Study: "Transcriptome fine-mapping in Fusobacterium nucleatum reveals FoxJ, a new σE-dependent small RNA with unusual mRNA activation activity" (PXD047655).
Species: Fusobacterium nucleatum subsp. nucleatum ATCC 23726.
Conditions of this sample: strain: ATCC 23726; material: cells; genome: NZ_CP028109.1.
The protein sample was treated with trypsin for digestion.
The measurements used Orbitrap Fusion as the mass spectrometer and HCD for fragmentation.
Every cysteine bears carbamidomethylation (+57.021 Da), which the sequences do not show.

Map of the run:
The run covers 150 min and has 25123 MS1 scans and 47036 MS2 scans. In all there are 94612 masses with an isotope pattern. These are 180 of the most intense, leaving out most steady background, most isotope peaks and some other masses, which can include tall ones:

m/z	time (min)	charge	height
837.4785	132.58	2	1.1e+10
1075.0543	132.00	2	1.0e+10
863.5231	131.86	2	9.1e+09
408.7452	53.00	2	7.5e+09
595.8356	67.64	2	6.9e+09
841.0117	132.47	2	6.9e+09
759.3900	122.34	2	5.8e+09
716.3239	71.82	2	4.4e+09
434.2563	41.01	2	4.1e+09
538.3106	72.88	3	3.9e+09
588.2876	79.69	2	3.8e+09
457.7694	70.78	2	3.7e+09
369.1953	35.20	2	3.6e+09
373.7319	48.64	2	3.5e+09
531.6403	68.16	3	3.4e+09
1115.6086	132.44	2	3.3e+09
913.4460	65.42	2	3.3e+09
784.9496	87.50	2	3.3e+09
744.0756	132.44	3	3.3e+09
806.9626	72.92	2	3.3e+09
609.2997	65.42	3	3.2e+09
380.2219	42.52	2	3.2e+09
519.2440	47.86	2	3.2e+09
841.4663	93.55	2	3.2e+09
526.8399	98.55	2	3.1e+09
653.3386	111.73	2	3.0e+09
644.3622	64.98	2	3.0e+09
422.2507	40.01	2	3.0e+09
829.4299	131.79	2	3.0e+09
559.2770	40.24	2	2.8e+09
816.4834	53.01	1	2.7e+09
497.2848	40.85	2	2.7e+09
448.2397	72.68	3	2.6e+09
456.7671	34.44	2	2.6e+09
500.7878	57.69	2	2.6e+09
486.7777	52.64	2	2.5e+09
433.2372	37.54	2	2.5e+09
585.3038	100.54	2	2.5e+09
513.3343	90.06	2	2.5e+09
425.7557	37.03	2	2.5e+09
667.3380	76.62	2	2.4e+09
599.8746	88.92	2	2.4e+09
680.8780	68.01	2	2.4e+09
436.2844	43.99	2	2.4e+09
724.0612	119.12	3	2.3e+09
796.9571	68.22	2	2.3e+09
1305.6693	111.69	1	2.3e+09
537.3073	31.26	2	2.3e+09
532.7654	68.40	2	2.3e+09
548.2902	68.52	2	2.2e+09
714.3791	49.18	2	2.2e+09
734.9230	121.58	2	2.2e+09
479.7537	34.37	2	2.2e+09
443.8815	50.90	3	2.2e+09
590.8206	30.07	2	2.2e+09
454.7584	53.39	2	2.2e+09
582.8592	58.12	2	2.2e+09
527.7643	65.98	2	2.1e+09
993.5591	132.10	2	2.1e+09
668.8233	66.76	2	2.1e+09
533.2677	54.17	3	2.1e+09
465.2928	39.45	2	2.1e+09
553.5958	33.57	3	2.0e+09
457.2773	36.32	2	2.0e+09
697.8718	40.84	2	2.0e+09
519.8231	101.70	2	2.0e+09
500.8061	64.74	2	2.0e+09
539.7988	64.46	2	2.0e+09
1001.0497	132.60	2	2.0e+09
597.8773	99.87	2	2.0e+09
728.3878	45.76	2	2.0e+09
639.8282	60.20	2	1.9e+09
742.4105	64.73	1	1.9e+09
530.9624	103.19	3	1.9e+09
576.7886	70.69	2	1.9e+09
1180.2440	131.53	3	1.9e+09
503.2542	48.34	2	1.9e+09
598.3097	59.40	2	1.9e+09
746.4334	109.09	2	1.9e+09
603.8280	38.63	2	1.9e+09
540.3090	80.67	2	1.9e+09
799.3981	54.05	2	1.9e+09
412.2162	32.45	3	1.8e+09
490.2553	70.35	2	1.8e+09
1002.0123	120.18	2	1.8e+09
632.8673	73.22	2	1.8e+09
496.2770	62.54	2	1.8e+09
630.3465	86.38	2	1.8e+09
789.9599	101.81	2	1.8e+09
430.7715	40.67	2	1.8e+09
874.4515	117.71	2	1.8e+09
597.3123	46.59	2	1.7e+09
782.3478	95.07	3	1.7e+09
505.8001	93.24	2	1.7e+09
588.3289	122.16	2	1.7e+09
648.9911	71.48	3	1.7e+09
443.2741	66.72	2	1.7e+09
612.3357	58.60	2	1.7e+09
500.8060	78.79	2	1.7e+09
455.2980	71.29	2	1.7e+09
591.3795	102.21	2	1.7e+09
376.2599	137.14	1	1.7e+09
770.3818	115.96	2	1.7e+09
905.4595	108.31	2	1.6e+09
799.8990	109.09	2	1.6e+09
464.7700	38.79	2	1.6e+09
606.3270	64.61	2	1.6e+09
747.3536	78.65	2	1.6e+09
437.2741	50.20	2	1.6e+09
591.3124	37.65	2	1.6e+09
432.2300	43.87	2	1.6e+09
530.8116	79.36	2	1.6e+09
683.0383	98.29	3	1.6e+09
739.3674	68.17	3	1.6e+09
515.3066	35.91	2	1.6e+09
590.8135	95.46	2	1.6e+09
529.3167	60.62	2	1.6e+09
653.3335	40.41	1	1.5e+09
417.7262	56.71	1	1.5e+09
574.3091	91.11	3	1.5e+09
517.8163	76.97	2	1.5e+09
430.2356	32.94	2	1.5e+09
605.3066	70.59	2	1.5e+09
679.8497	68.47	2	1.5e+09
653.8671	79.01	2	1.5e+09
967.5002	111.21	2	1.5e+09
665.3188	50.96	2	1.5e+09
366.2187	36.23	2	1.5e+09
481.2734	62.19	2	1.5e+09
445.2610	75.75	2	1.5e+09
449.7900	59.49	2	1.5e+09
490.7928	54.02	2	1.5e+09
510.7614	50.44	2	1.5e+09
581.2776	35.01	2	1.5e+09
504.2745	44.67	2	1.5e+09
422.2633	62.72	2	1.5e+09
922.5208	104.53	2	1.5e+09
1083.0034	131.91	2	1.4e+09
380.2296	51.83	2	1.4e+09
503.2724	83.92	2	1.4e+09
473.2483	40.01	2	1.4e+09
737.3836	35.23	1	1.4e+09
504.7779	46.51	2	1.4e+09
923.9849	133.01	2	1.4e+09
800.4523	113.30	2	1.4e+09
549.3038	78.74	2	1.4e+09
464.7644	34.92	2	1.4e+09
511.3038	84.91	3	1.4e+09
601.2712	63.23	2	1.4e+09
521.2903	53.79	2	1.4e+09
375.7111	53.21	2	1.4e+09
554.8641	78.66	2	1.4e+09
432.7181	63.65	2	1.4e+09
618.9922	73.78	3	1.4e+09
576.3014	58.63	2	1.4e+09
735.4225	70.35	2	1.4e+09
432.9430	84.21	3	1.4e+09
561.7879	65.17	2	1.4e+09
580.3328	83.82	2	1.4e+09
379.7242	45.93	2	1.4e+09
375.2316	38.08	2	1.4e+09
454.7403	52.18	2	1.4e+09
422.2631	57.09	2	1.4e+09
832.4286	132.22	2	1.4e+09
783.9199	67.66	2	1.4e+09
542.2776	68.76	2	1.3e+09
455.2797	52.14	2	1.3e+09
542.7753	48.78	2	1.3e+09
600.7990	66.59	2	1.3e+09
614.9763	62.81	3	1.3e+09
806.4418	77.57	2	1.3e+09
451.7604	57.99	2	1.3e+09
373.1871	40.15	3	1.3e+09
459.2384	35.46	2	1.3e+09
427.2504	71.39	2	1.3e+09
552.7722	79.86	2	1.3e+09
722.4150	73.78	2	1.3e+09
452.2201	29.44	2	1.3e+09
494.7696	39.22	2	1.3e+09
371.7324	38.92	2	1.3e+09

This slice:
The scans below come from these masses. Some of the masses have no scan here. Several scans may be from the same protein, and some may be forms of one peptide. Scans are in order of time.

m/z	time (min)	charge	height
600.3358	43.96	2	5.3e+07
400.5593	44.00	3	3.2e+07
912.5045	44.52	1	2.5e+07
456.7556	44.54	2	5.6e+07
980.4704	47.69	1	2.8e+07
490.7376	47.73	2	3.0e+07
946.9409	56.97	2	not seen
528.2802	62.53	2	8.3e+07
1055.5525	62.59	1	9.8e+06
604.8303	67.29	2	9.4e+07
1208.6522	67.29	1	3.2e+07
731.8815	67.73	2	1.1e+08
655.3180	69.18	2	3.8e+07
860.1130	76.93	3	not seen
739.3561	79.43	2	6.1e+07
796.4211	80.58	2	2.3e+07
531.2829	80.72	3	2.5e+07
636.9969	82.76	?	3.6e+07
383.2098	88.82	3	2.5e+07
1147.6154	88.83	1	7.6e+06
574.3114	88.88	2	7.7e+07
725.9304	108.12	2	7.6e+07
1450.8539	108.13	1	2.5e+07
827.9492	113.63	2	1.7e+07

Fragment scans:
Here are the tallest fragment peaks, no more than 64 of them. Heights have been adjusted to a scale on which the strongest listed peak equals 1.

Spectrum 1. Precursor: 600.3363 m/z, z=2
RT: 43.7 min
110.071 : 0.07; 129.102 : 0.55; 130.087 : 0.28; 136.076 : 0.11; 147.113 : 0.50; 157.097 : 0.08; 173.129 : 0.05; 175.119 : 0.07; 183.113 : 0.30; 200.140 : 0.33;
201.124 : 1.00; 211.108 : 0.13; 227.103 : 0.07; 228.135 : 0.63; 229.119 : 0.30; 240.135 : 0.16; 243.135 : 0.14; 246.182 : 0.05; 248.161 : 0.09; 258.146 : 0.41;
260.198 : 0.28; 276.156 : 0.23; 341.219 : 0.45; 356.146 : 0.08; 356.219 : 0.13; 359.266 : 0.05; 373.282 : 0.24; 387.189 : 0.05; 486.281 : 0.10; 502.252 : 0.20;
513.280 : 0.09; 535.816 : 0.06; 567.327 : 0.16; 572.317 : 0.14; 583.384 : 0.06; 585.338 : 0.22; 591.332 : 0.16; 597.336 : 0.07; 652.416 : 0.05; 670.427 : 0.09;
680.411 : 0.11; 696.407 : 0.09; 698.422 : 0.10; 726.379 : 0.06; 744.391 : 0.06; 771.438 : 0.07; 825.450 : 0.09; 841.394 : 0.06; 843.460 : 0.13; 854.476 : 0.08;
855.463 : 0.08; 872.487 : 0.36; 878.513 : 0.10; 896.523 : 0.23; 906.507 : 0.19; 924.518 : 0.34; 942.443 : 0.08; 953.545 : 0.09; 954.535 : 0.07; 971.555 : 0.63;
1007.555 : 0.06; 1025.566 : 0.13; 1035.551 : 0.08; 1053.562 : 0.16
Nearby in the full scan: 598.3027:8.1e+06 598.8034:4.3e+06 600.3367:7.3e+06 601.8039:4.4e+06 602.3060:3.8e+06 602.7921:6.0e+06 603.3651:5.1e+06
Marked peaks: a2 (201.12) | y8 (971.56) | y1-H2O (129.10) | y1 (147.11) | y2-H2O (258.15) | y7 (872.49) | b8 (924.52) | b2 (229.12) | y1-NH3 (130.09) | y2 (276.16) | a8 (896.52) | b5 (585.34) | y4 (502.25) | b8-H2O (906.51) | p-H2O++ (591.33) | b9 (1053.56) | b5-H2O (567.33) | a9 (1025.57) | b2-H2O (211.11) | b6-H2O (680.41) | y8++ (486.28) | b6 (698.42) | a6 (670.43) | y8-H2O (953.55) | internal PEE (356.15) | y7-H2O (854.48) | b9-H2O (1035.55) | y7-NH3 (855.46) | internal PE (227.10) | y6 (771.44) | y8-NH3 (954.54) | y9++ (535.82) | y3-H2O (387.19)
Interpretation: EVVTRLPEEK [99%]
From: UDP-N-acetylmuramate--L-alanine ligase (murC, Q8RDQ2)

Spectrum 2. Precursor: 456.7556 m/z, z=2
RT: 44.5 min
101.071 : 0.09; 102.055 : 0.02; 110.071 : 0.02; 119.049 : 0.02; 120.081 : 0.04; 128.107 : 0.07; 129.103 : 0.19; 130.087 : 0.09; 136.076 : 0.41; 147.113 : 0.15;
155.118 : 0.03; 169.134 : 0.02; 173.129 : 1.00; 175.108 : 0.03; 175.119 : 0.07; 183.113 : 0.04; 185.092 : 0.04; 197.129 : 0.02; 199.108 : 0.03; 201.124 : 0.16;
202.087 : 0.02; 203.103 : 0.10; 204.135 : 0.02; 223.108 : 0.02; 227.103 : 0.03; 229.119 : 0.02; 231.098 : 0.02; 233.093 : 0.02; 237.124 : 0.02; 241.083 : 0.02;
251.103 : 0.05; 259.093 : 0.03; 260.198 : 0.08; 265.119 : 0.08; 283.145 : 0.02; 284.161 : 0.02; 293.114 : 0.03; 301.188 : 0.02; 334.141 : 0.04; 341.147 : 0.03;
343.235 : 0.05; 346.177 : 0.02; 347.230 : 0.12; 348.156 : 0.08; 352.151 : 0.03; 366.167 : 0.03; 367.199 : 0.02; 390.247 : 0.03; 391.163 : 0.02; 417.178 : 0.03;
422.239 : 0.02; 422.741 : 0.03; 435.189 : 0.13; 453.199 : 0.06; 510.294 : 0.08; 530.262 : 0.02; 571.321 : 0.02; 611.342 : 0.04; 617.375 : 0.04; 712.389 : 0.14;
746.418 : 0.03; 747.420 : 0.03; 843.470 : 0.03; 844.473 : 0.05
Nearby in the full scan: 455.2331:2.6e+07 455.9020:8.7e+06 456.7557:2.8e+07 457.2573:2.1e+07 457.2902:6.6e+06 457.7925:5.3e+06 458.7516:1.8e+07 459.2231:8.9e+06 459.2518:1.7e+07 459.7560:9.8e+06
Marked peaks: a2 (173.13) | Imm-Y (136.08) | y1-H2O (129.10) | b2 (201.12) | y1 (147.11) | y6 (712.39) | y3 (347.23) | internal TT (203.10) | y1-NH3 (130.09) | y2 (260.20) | internal TY (265.12) | internal TTY-H2O (348.16) | y4 (510.29) | internal TTYS (453.20) | internal YS (251.10) | internal TYS-H2O (334.14) | y5 (611.34) | b2-H2O (183.11) | internal TT-H2O (185.09) | internal TT-CO (175.11) | internal TYS (352.15) | internal TTY (366.17) | internal TY-CO (237.12) | internal YS-H2O (233.09) | internal YS-CO (223.11) | b3-H2O (284.16)
Interpretation: TVTTYSIK [99%]
From: UDP-N-acetylmuramate--L-alanine ligase (murC, Q8RDQ2)
Probable second peptide in the scan: YEEVPENISKR/3 at m/z 455.23, with y1 (175.12) | b2 (293.11) | y3 (390.25) | y5 (617.38) | y6 (746.42) | y7 (843.47)

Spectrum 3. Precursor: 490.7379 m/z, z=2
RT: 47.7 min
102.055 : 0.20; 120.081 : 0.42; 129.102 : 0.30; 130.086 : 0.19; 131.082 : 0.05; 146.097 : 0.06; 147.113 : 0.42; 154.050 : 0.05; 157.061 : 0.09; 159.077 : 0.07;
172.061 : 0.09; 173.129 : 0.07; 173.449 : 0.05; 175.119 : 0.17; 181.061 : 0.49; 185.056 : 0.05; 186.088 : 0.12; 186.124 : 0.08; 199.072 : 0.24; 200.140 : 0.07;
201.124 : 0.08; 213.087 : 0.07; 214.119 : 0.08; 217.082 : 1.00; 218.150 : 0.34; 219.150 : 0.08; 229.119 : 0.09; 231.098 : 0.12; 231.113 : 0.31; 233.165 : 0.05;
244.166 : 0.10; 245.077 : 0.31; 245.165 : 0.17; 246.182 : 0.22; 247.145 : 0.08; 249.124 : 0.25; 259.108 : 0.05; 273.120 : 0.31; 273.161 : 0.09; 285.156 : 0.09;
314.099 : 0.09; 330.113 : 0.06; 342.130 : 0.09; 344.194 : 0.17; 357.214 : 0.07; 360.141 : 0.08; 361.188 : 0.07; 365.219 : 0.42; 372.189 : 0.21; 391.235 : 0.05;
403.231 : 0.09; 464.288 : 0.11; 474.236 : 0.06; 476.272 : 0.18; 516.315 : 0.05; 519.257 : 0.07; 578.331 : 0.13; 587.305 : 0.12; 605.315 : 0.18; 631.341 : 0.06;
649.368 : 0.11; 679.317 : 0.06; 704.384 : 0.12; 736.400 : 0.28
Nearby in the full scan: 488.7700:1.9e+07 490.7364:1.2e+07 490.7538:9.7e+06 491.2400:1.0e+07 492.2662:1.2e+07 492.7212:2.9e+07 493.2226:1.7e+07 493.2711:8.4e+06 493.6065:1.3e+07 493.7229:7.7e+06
Marked peaks: a2 (217.08) | y3 (365.22) | y1 (147.11) | Imm-F (120.08) | y2 (218.15) | b2 (245.08) | internal SAN (273.12) | y1-H2O (129.10) | y7 (736.40) | internal SANV (372.19) | Imm-E (102.06) | y1-NH3 (130.09) | y5 (578.33) | y4 (464.29) | y6 (649.37) | b3-H2O (314.10) | internal ANV (285.16) | y2-NH3 (201.12) | internal NVF (361.19) | y2-H2O (200.14)
Interpretation: DESANVFAK [99%]
From: a variant or close relative of UDP-N-acetylmuramate--L-alanine ligase (murC, Q8RDQ2)

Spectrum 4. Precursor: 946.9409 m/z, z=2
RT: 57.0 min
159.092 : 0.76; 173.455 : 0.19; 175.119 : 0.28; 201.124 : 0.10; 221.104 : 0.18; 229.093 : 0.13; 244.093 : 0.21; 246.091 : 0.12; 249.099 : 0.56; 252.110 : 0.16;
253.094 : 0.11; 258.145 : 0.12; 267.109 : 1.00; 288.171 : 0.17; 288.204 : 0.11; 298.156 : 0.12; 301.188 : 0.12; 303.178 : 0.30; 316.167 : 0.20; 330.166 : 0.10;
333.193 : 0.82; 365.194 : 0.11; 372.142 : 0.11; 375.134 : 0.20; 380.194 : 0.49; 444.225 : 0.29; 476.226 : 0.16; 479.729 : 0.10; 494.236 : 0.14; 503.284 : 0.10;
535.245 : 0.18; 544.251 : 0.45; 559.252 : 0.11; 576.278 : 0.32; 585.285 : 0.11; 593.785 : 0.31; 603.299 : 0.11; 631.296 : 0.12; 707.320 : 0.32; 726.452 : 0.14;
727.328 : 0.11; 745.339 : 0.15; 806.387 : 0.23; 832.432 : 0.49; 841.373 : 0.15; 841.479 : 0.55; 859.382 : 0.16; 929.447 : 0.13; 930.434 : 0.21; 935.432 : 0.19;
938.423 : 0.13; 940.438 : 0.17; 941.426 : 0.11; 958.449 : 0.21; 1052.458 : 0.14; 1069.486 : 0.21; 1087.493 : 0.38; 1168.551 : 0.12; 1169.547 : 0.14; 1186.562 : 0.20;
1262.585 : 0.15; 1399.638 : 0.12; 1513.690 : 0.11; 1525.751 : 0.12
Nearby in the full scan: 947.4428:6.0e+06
Marked peaks: b2 (267.11) | y2 (333.19) | Imm-W (159.09) | b2-H2O (249.10) | b3 (380.19) | b9++ (544.25) | b9 (1087.49) | y5 (707.32) | y4 (576.28) | b10++ (593.79) | y3-H2O (444.23) | y6 (806.39) | b9-H2O (1069.49) | internal NE (244.09) | b8 (958.45) | b10 (1186.56) | y2-NH3 (316.17) | internal MNE (375.13) | y7 (935.43) | b9-H2O++ (535.25) | b8-H2O (940.44) | b7 (859.38) | internal NH (252.11) | b4-H2O (476.23) | y10 (1262.59) | b6 (745.34) | b7-H2O (841.37) | b4 (494.24) | b10-H2O isotope (1169.55) | p-NH3++ (938.42) | internal NN (229.09) | b10-H2O (1168.55) | b5 (631.30) | internal MN (246.09) | y11 (1399.64) | b6-H2O (727.33) | y12 (1513.69) | y4-NH3 (559.25) | internal HIN (365.19) | a5 (603.30) | b8-NH3 (941.43) | b8++ (479.73)
Interpretation: EHINHNNVEVMNEWK [99%]
From: UDP-N-acetylmuramate--L-alanine ligase (murC, Q8RDQ2)

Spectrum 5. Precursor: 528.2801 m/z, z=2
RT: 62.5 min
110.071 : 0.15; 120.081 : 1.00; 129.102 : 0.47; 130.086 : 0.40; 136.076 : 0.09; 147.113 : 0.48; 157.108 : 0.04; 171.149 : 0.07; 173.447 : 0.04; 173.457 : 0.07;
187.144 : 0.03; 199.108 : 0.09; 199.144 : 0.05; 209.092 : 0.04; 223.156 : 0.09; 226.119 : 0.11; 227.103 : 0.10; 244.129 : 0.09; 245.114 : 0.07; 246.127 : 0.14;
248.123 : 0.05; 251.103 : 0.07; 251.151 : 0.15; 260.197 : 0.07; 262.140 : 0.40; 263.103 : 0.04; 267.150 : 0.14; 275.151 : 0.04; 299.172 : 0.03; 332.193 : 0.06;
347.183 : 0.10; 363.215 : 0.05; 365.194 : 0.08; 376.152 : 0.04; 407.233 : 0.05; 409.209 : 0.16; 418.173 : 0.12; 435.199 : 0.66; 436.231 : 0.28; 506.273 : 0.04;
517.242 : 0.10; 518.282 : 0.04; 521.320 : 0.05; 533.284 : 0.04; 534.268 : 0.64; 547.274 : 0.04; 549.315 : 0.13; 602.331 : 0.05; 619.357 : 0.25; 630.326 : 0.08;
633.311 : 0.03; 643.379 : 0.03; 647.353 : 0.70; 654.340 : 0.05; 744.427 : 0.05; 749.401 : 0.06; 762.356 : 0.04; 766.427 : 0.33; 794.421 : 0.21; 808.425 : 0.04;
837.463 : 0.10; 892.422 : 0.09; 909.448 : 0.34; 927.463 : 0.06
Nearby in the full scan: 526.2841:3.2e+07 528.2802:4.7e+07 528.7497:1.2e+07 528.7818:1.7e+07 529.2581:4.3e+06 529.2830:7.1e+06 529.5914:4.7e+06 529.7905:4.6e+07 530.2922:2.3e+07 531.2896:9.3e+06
Marked peaks: Imm-F (120.08) | b5 (647.35) | b3 (435.20) | b4 (534.27) | y1 (147.11) | y1-H2O (129.10) | y1-NH3 (130.09) | y2 (262.14) | b7 (909.45) | a6 (766.43) | a5 (619.36) | b6 (794.42) | y3 (409.21) | b3-NH3 (418.17) | b4-NH3 (517.24) | y2-H2O (244.13) | Imm-Y (136.08) | b7-NH3 (892.42) | b5-NH3 (630.33) | y2-NH3 (245.11) | internal FD (263.10) | a4 (506.27)
Interpretation: RYDVLFDK [99%]
From: UDP-N-acetylmuramate--L-alanine ligase (murC, Q8RDQ2)

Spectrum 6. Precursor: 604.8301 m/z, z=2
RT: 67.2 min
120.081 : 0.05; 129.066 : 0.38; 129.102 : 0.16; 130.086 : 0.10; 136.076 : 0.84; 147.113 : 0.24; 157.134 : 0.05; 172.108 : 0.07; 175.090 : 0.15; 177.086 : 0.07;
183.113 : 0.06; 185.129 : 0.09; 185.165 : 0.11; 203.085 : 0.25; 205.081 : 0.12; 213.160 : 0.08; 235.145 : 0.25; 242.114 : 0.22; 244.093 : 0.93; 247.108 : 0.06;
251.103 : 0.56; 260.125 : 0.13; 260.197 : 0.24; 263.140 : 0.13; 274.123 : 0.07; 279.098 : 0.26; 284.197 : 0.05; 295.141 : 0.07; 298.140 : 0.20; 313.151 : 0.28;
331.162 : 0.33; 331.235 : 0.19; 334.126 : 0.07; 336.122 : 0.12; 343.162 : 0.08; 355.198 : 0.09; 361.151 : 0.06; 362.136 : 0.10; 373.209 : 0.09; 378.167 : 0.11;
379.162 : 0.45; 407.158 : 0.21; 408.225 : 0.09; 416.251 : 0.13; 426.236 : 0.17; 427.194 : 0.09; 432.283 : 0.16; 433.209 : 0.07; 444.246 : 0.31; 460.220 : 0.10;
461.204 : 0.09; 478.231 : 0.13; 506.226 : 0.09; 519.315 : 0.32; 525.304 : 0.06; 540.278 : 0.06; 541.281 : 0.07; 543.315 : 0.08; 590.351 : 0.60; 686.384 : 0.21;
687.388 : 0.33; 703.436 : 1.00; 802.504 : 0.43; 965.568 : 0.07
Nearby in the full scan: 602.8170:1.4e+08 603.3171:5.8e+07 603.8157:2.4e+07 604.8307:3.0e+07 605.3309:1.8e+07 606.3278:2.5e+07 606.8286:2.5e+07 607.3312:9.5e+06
Marked peaks: y7 (703.44) | b3 (244.09) | Imm-Y (136.08) | y6 (590.35) | internal DY-CO (251.10) | a4 (379.16) | y8 (802.50) | b2 (129.07) | internal ASTA (331.16) | y5 (519.32) | internal DY (279.10) | internal YV-CO (235.15) | y1 (147.11) | y2 (260.20) | internal AST-H2O (242.11) | b4 (407.16) | y3 (331.24) | y4 (432.28) | y1-H2O (129.10) | internal YV (263.14) | internal AST (260.13) | a5 (478.23) | internal DYV (378.17) | internal VI-CO (185.17) | y1-NH3 (130.09) | internal IA (185.13) | b5 (506.23) | internal IAST (373.21) | internal VI (213.16) | y9 (965.57) | internal IA-CO (157.13) | internal VIA (284.20)
Interpretation: GADYVIASTAIK [99%]
From: UDP-N-acetylmuramate--L-alanine ligase (murC, Q8RDQ2)

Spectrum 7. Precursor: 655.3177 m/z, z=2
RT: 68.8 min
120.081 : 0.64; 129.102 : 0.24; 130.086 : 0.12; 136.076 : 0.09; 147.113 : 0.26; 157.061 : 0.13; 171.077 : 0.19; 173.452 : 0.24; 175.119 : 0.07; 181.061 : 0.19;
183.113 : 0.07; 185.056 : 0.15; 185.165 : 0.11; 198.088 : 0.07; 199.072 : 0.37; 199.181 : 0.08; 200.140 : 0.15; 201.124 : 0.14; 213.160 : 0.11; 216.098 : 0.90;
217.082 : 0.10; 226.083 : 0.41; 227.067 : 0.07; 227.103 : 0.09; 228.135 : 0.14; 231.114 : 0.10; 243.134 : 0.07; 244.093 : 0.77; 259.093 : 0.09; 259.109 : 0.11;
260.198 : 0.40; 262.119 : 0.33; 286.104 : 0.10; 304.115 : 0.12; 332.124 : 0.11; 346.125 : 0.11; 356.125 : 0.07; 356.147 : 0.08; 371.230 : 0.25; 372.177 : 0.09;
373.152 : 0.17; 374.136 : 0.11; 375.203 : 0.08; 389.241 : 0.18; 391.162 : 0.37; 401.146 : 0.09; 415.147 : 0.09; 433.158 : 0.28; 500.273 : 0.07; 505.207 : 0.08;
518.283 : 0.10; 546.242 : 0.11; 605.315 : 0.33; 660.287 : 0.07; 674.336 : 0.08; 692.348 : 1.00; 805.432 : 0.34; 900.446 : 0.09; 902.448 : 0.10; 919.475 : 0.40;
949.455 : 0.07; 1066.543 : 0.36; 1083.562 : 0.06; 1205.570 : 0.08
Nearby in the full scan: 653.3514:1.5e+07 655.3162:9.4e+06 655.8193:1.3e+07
Marked peaks: y6 (692.35) | a2 (216.10) | b2 (244.09) | Imm-F (120.08) | b2-H2O (226.08) | y2 (260.20) | y8 (919.48) | internal SE-H2O (199.07) | b3 (391.16) | y9 (1066.54) | y7 (805.43) | y5 (605.32) | internal FN (262.12) | internal SSEE (433.16) | y1 (147.11) | y3-H2O (371.23) | y1-H2O (129.10) | y3 (389.24) | b3-H2O (373.15) | internal NI-CO (200.14) | internal NI (228.14) | internal IS (201.12) | internal SSE (304.12) | y1-NH3 (130.09) | b3-NH3 (374.14) | internal SEE (346.13) | y4 (518.28) | internal SE (217.08) | internal SSE-H2O (286.10) | y8-NH3 (902.45) | internal EE (259.09) | internal EEL (372.18) | internal FNI (375.20) | y6-H2O (674.34) | b4 (505.21) | internal IS-H2O (183.11) | y4-H2O (500.27) | b2-NH3 (227.07) | internal EL (243.13)
Interpretation: NEFNISSEELK [99%]
From: UDP-N-acetylmuramate--L-alanine ligase (murC, Q8RDQ2)

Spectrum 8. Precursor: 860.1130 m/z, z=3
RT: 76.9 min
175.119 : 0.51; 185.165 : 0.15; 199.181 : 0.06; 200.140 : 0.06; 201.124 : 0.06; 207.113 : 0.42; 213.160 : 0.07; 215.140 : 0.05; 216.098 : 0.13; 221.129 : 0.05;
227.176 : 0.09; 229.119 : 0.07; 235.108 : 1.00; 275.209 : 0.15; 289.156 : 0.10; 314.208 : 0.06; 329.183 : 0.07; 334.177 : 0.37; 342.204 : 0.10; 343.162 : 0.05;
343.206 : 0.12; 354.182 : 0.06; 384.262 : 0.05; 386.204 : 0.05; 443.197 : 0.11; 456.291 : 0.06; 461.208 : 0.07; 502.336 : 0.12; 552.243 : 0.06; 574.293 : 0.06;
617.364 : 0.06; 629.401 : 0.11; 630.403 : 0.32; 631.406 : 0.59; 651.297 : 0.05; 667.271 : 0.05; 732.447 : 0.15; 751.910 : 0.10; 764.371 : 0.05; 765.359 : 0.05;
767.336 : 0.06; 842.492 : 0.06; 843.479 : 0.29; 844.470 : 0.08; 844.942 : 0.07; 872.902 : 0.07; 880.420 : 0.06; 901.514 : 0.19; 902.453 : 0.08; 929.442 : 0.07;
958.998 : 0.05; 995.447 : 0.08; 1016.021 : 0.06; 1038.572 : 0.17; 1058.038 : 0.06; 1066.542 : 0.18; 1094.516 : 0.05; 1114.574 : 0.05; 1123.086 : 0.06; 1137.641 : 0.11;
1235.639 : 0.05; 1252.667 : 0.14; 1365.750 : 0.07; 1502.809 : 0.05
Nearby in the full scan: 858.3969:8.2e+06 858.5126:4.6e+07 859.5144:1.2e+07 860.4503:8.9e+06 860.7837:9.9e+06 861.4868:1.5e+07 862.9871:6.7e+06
Marked peaks: b2 (235.11) | a2 (207.11) | b3 (334.18) | y8 (901.51) | y19++ (1066.54) | y9 (1038.57) | y2 (275.21) | internal VI-CO (185.17) | y11 (1252.67) | internal TN (216.10) | y4 (502.34) | y10 (1137.64) | y13++ (751.91) | y16++ (902.45) | y12 (1365.75) | internal ITN (329.18) | y15++ (844.94) | internal VI (213.16) | internal ID (229.12) | y19-NH3++ (1058.04) | y18++ (1016.02) | internal VIT (314.21) | y20++ (1123.09) | internal ID-CO (201.12) | y5 (617.36) | internal IT (215.14) | internal NID (343.16) | y17++ (959.00) | y13 (1502.81) | y20-NH3++ (1114.57) | y11-NH3 (1235.64)
Interpretation: YAVITNIDADHLDVHGNLDNIKK [99%]
From: UDP-N-acetylmuramate--L-alanine ligase (murC, Q8RDQ2)

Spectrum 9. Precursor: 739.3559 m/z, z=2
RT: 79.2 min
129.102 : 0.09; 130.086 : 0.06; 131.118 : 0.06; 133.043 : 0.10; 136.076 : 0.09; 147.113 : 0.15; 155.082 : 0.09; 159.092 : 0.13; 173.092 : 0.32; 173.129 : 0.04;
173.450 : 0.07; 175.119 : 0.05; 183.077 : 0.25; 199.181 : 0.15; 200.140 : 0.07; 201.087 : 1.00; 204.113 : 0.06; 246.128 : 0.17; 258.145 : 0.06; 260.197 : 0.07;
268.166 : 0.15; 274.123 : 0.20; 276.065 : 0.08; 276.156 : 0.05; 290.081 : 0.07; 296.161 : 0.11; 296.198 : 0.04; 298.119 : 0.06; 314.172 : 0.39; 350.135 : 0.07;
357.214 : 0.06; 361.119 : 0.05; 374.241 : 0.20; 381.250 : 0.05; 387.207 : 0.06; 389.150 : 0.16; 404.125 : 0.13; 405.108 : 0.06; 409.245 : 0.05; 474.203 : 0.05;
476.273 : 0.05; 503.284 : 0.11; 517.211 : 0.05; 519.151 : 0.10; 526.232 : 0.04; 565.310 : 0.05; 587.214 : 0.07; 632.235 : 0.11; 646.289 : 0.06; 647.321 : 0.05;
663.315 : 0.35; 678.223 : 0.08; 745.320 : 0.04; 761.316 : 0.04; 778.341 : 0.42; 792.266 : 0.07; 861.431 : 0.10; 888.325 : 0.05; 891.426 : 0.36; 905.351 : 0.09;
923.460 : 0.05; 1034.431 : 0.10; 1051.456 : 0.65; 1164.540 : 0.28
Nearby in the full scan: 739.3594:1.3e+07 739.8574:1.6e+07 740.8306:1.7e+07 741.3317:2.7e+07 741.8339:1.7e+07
Marked peaks: b2 (201.09) | y8 (1051.46) | y6 (778.34) | b3 (314.17) | y7 (891.43) | y5 (663.32) | a2 (173.09) | y9 (1164.54) | b2-H2O (183.08) | y3 (374.24) | internal IC (274.12) | internal IC-CO (246.13) | internal CLD (389.15) | y1 (147.11) | internal CEN (404.13) | y4 (503.28) | b3-H2O (296.16) | y8-NH3 (1034.43) | Imm-C(cam) (133.04) | internal DCEN (519.15) | y1-H2O (129.10) | internal DC (276.07) | internal CE (290.08) | y2 (260.20) | y1-NH3 (130.09) | y3-NH3 (357.21) | internal DCE (405.11) | y5-NH3 (646.29) | internal IIC (387.21) | b4-H2O (409.25) | internal CENL (517.21) | y6-NH3 (761.32) | y8++ (526.23)
Interpretation: EAIICLDCENLK [99%]
From: UDP-N-acetylmuramate--L-alanine ligase (murC, Q8RDQ2)

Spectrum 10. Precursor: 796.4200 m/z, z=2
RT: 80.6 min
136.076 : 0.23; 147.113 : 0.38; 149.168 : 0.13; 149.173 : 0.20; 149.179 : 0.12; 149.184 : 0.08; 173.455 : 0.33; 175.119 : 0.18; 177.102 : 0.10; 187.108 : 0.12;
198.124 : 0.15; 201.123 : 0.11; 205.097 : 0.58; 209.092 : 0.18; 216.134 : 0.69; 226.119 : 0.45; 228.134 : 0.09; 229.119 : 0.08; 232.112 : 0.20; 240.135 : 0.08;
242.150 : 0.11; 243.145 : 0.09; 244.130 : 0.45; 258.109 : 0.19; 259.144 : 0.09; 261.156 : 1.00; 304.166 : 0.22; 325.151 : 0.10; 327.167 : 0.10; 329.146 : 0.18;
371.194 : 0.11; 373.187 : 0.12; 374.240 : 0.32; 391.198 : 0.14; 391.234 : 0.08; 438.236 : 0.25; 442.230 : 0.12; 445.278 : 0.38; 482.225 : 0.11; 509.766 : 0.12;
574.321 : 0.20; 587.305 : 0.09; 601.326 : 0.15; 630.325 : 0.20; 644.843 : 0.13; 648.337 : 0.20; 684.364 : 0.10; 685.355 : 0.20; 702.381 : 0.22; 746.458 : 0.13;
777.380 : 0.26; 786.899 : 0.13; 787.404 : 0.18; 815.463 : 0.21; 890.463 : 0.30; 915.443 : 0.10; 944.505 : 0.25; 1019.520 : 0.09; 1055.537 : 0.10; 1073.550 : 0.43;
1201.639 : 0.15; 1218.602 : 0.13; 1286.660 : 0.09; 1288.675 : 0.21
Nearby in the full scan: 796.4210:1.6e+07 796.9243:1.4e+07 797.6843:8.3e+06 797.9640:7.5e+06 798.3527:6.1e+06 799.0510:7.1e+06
Marked peaks: y2 (261.16) | internal SK (216.13) | b2 (205.10) | y2-NH3 (244.13) | y9 (1073.55) | y1 (147.11) | y4 (445.28) | y3 (374.24) | b8 (890.46) | b7 (777.38) | y8 (944.51) | y6 (702.38) | b3 (304.17) | y7 (815.46) | y11 (1288.68) | b6 (648.34) | y6-NH3 (685.36) | y5 (574.32) | b6-H2O (630.33) | internal QE (258.11) | internal QEA (329.15) | y10++ (601.33) | internal SK-H2O (198.12) | y10 (1201.64) | b4 (391.20) | b11 (1218.60) | y11++ (644.84) | b9++ (509.77) | internal VS (187.11) | internal IQEA (442.23) | b4-H2O (373.19) | internal IQ (242.15) | internal EIQ (371.19) | y9-H2O (1055.54) | y6-H2O (684.36) | a2 (177.10) | internal LN (228.13) | y2-H2O (243.15)
Interpretation: FGVSKEEIQEALNK [99%]
From: UDP-N-acetylmuramate--L-alanine ligase (murC, Q8RDQ2)

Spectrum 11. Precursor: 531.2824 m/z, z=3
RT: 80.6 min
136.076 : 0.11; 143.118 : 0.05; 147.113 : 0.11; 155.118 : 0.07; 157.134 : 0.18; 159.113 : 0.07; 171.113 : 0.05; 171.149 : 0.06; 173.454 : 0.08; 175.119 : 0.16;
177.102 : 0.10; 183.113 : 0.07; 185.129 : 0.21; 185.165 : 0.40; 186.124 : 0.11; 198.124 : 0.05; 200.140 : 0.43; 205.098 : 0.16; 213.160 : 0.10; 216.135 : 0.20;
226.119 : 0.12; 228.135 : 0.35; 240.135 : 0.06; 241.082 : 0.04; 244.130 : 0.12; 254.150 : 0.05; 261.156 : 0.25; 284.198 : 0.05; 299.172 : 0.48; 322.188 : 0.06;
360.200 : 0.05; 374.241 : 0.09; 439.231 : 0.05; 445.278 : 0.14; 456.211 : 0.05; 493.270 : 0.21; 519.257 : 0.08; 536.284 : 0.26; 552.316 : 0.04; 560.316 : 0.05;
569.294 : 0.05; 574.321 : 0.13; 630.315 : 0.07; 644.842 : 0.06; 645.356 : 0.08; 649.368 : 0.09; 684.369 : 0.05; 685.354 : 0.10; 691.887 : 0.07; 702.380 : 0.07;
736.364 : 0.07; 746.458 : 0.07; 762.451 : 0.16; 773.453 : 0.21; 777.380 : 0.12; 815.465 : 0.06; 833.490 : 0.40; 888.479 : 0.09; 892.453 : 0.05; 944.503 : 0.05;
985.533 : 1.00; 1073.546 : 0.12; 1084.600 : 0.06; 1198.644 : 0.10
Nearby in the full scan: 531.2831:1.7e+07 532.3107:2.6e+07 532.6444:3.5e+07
Same neutral mass as scan 10, in a different charge state and at about the same time. The peaks in common include that scan's y3, y4, y5, y6, y7, y8, y9 and y11++.
Marked peaks: internal ALN (299.17) | y2 (261.16) | b2 (205.10) | y4 (445.28) | y5 (574.32) | y9 (1073.55) | b7 (777.38) | y2-NH3 (244.13) | y1 (147.11) | y6-NH3 (685.35) | a2 (177.10) | y3 (374.24) | y6 (702.38) | y7 (815.47) | y11++ (644.84) | y8 (944.50) | y6-H2O (684.37)
Interpretation: FGVSKEEIQEALNK [99%]
From: UDP-N-acetylmuramate--L-alanine ligase (murC, Q8RDQ2)

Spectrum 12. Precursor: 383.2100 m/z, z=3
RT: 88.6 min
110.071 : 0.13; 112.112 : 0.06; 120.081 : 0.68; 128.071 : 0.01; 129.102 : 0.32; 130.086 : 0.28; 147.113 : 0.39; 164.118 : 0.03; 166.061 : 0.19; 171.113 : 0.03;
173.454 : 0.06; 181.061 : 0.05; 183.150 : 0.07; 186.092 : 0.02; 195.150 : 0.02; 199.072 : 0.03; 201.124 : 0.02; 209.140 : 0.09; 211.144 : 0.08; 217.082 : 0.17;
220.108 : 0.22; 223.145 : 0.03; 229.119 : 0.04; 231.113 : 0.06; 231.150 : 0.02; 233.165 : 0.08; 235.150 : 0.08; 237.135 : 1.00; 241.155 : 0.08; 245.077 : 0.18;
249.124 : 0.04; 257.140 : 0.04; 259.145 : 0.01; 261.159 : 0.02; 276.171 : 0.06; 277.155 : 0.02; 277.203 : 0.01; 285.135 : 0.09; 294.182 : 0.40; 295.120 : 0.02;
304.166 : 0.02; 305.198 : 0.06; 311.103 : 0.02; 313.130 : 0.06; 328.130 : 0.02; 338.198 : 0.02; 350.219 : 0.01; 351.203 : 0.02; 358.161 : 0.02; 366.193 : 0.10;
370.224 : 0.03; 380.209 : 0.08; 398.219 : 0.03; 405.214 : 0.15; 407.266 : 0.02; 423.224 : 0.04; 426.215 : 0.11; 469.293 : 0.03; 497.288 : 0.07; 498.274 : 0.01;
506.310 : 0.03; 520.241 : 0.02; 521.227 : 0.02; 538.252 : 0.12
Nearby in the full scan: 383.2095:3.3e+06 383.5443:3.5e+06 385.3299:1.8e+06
Marked peaks: b2 (237.14) | Imm-F (120.08) | y2 (294.18) | y1 (147.11) | y1-H2O (129.10) | y1-NH3 (130.09) | internal DE (245.08) | internal DE-CO (217.08) | y3-H2O (405.21) | Imm-H (110.07) | y4 (538.25) | b3-H2O (366.19) | internal HF (285.14) | a2 (209.14) | internal FL-CO (233.17) | b4 (497.29) | y2-H2O (276.17) | internal LD (229.12) | y3 (423.22) | internal HF-CO (257.14) | a4 (469.29) | internal HFL (398.22) | y4-H2O (520.24) | internal FL (261.16) | y2-NH3 (277.16) | internal LDE (358.16) | internal LD-CO (201.12) | y4-NH3 (521.23)
Interpretation: VHFLLDEFK [99%]
From: UDP-N-acetylmuramate--L-alanine ligase (murC, Q8RDQ2)

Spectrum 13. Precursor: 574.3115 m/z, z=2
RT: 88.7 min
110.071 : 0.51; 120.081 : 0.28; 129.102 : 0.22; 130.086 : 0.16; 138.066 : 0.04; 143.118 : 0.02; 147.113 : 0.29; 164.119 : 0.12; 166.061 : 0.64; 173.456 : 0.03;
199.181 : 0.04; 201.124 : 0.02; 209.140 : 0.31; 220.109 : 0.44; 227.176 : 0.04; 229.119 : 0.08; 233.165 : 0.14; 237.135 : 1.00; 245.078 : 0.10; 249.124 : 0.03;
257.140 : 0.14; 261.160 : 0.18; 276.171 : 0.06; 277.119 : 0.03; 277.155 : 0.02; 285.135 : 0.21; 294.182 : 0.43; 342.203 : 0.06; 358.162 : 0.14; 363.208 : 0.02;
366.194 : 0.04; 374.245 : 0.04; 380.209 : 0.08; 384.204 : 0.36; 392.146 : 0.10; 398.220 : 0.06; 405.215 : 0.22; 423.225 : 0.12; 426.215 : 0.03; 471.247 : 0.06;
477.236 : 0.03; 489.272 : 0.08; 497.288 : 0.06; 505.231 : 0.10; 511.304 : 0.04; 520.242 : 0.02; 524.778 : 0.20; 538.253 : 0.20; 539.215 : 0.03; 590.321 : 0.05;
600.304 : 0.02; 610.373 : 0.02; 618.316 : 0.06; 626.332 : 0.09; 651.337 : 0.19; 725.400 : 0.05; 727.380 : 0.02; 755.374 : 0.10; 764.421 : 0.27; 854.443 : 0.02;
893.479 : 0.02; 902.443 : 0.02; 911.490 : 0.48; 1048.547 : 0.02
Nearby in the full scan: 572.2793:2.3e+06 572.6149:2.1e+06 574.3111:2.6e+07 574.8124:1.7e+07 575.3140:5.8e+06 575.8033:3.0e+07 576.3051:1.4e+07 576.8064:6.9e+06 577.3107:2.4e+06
Same neutral mass as scan 12, at another charge and at about the same time. Shared peaks include that scan's b2, b4, y1, y2, y3 and y4.
Marked peaks: b2 (237.14) | Imm-H (110.07) | y7 (911.49) | y2 (294.18) | b3 (384.20) | a2 (209.14) | y1 (147.11) | Imm-F (120.08) | y6 (764.42) | y1-H2O (129.10) | y3-H2O (405.22) | internal HF (285.14) | y4 (538.25) | y8++ (524.78) | y5 (651.34) | internal FL (261.16) | y1-NH3 (130.09) | internal HF-CO (257.14) | internal FL-CO (233.17) | internal LDE (358.16) | y3 (423.23) | internal DEF (392.15) | internal LDEF (505.23) | internal DE (245.08) | internal LD (229.12) | internal FLLD (489.27) | internal LLD (342.20) | internal HFL (398.22) | y2-H2O (276.17) | b4 (497.29) | internal LLDE (471.25) | b6 (725.40) | internal LL-CO (199.18) | internal LL (227.18) | b3-H2O (366.19) | internal FLL (374.25) | internal HFLL (511.30) | internal EF (277.12) | internal EF-CO (249.12) | b5 (610.37) | b7 (854.44) | b6++ (363.21) | y7-H2O (893.48) | internal LD-CO (201.12) | y8 (1048.55) | y4-H2O (520.24) | y2-NH3 (277.16)
Interpretation: VHFLLDEFK [99%]
From: UDP-N-acetylmuramate--L-alanine ligase (murC, Q8RDQ2)

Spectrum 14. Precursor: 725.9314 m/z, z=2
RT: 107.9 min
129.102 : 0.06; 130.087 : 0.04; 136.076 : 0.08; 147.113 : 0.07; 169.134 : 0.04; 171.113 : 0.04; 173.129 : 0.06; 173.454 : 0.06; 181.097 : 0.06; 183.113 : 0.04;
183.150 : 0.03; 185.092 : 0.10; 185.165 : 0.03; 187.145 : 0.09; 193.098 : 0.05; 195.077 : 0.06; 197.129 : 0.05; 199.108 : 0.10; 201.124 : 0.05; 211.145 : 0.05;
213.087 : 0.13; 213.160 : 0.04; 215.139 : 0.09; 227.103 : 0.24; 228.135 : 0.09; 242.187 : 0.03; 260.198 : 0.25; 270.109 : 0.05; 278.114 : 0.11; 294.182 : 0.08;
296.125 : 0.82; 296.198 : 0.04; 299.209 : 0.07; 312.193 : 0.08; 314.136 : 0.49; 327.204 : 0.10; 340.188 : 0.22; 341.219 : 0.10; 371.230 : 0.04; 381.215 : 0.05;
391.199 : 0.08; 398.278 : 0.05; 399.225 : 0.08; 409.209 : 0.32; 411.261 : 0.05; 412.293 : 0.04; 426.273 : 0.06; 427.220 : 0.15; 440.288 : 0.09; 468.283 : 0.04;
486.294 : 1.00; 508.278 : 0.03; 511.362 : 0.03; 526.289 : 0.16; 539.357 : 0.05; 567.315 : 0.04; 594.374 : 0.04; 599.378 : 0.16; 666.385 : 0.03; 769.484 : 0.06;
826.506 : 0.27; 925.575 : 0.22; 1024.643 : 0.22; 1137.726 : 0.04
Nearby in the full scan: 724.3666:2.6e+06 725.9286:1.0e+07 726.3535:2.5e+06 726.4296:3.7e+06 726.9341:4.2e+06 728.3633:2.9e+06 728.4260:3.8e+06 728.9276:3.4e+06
Marked peaks: y4 (486.29) | b3-H2O (296.13) | b3 (314.14) | b4-H2O (409.21) | y8 (826.51) | y2 (260.20) | internal PE (227.10) | y10 (1024.64) | internal LPE (340.19) | y9 (925.58) | b5 (526.29) | y5 (599.38) | b4 (427.22) | b2 (213.09) | a2 (185.09) | internal VGGI (327.20) | internal GGIL (341.22) | internal PT (199.11) | internal TI (215.14) | internal GGI (228.14) | internal TI-CO (187.15) | internal PTI-H2O (294.18) | internal PTI (312.19) | a4 (399.23) | y1 (147.11) | b2-H2O (195.08) | y1-H2O (129.10) | internal PT-H2O (181.10) | y7 (769.48) | internal PTIV (411.26) | internal TI-H2O (197.13) | internal LP (211.15) | internal IV (213.16) | y3-H2O (371.23) | y11 (1137.73) | internal GI (171.11) | y4-H2O (468.28) | y1-NH3 (130.09) | internal IV-CO (185.17) | y2-H2O (242.19) | internal LP-CO (183.15) | b5-H2O (508.28)
Interpretation: DPTIVVGGILPEIK [99%]
From: UDP-N-acetylmuramate--L-alanine ligase (murC, Q8RDQ2)

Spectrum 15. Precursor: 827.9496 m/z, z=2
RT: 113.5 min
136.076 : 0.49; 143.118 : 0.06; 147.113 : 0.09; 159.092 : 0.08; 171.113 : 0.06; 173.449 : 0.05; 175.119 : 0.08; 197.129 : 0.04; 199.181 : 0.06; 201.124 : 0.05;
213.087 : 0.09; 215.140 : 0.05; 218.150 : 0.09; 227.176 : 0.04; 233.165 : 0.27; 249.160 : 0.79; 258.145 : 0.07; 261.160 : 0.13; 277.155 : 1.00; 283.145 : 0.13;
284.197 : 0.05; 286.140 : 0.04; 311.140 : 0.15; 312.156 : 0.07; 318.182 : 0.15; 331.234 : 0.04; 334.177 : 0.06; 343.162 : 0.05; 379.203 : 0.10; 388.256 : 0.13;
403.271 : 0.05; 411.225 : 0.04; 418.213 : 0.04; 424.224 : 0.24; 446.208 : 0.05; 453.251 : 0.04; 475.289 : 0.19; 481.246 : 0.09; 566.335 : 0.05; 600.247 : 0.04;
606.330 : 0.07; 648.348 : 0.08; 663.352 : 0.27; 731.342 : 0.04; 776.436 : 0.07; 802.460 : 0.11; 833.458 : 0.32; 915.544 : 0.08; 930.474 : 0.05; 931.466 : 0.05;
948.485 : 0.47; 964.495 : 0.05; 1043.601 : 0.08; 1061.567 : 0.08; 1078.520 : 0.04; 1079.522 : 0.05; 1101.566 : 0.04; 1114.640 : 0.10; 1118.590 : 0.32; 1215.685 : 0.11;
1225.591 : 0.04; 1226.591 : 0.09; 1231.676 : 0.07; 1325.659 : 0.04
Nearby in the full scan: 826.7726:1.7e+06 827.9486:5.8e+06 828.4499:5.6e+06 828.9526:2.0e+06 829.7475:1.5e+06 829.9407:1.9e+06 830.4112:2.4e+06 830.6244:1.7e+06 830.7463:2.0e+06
Marked peaks: b2 (277.16) | a2 (249.16) | Imm-Y (136.08) | y10 (948.49) | y12 (1118.59) | y9 (833.46) | y7 (663.35) | internal FI-CO (233.17) | b3 (424.22) | y5 (475.29) | internal FIG (318.18) | internal YF (311.14) | internal YF-CO (283.15) | y4 (388.26) | internal FI (261.16) | y1 (147.11) | internal YFIG (481.25) | y2 (218.15) | y11 (1061.57) | y13 (1231.68) | y6 (606.33) | y8 (776.44) | internal SGL (258.15) | internal IG-CO (143.12) | internal IG (171.11) | internal IGI (284.20) | y2-NH3 (201.12) | y10-H2O (930.47) | internal GIN[+0.9840]G (343.16) | y10-NH3 (931.47) | internal GIN[+0.9840] (286.14) | y12-NH3 (1101.57) | y3 (331.23)
Interpretation: IYFIGIN[+0.9840]GIGMSGLAK [99%]
From: UDP-N-acetylmuramate--L-alanine ligase (murC, Q8RDQ2)

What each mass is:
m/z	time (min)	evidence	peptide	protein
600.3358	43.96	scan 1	EVVTRLPEEK	murC
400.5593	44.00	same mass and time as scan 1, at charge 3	EVVTRLPEEK	murC
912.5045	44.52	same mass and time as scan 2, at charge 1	TVTTYSIK	murC
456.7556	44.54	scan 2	TVTTYSIK	murC
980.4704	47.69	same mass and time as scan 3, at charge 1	DESANVFAK	a variant or close relative of murC
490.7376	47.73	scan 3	DESANVFAK	a variant or close relative of murC
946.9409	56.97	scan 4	EHINHNNVEVMNEWK	murC
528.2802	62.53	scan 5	RYDVLFDK	murC
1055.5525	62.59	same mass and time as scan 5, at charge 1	RYDVLFDK	murC
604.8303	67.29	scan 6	GADYVIASTAIK	murC
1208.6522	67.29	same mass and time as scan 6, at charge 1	GADYVIASTAIK	murC
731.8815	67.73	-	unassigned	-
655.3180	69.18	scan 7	NEFNISSEELK	murC
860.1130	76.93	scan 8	YAVITNIDADHLDVHGNLDNIKK	murC
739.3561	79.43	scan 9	EAIICLDCENLK	murC
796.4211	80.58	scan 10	FGVSKEEIQEALNK	murC
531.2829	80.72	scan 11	FGVSKEEIQEALNK	murC
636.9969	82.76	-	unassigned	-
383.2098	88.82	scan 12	VHFLLDEFK	murC
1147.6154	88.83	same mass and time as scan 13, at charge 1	VHFLLDEFK	murC
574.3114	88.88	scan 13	VHFLLDEFK	murC
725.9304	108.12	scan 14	DPTIVVGGILPEIK	murC
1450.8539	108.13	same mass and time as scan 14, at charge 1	DPTIVVGGILPEIK	murC
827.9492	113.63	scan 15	IYFIGIN[+0.9840]GIGMSGLAK	murC

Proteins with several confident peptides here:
- Scans 1, 2, 3, 4, 5, 6, 7, 8, 9, 10, 11, 12, 13, 14 and 15: 13 peptides of UDP-N-acetylmuramate--L-alanine ligase (murC, Q8RDQ2) or of its close relatives.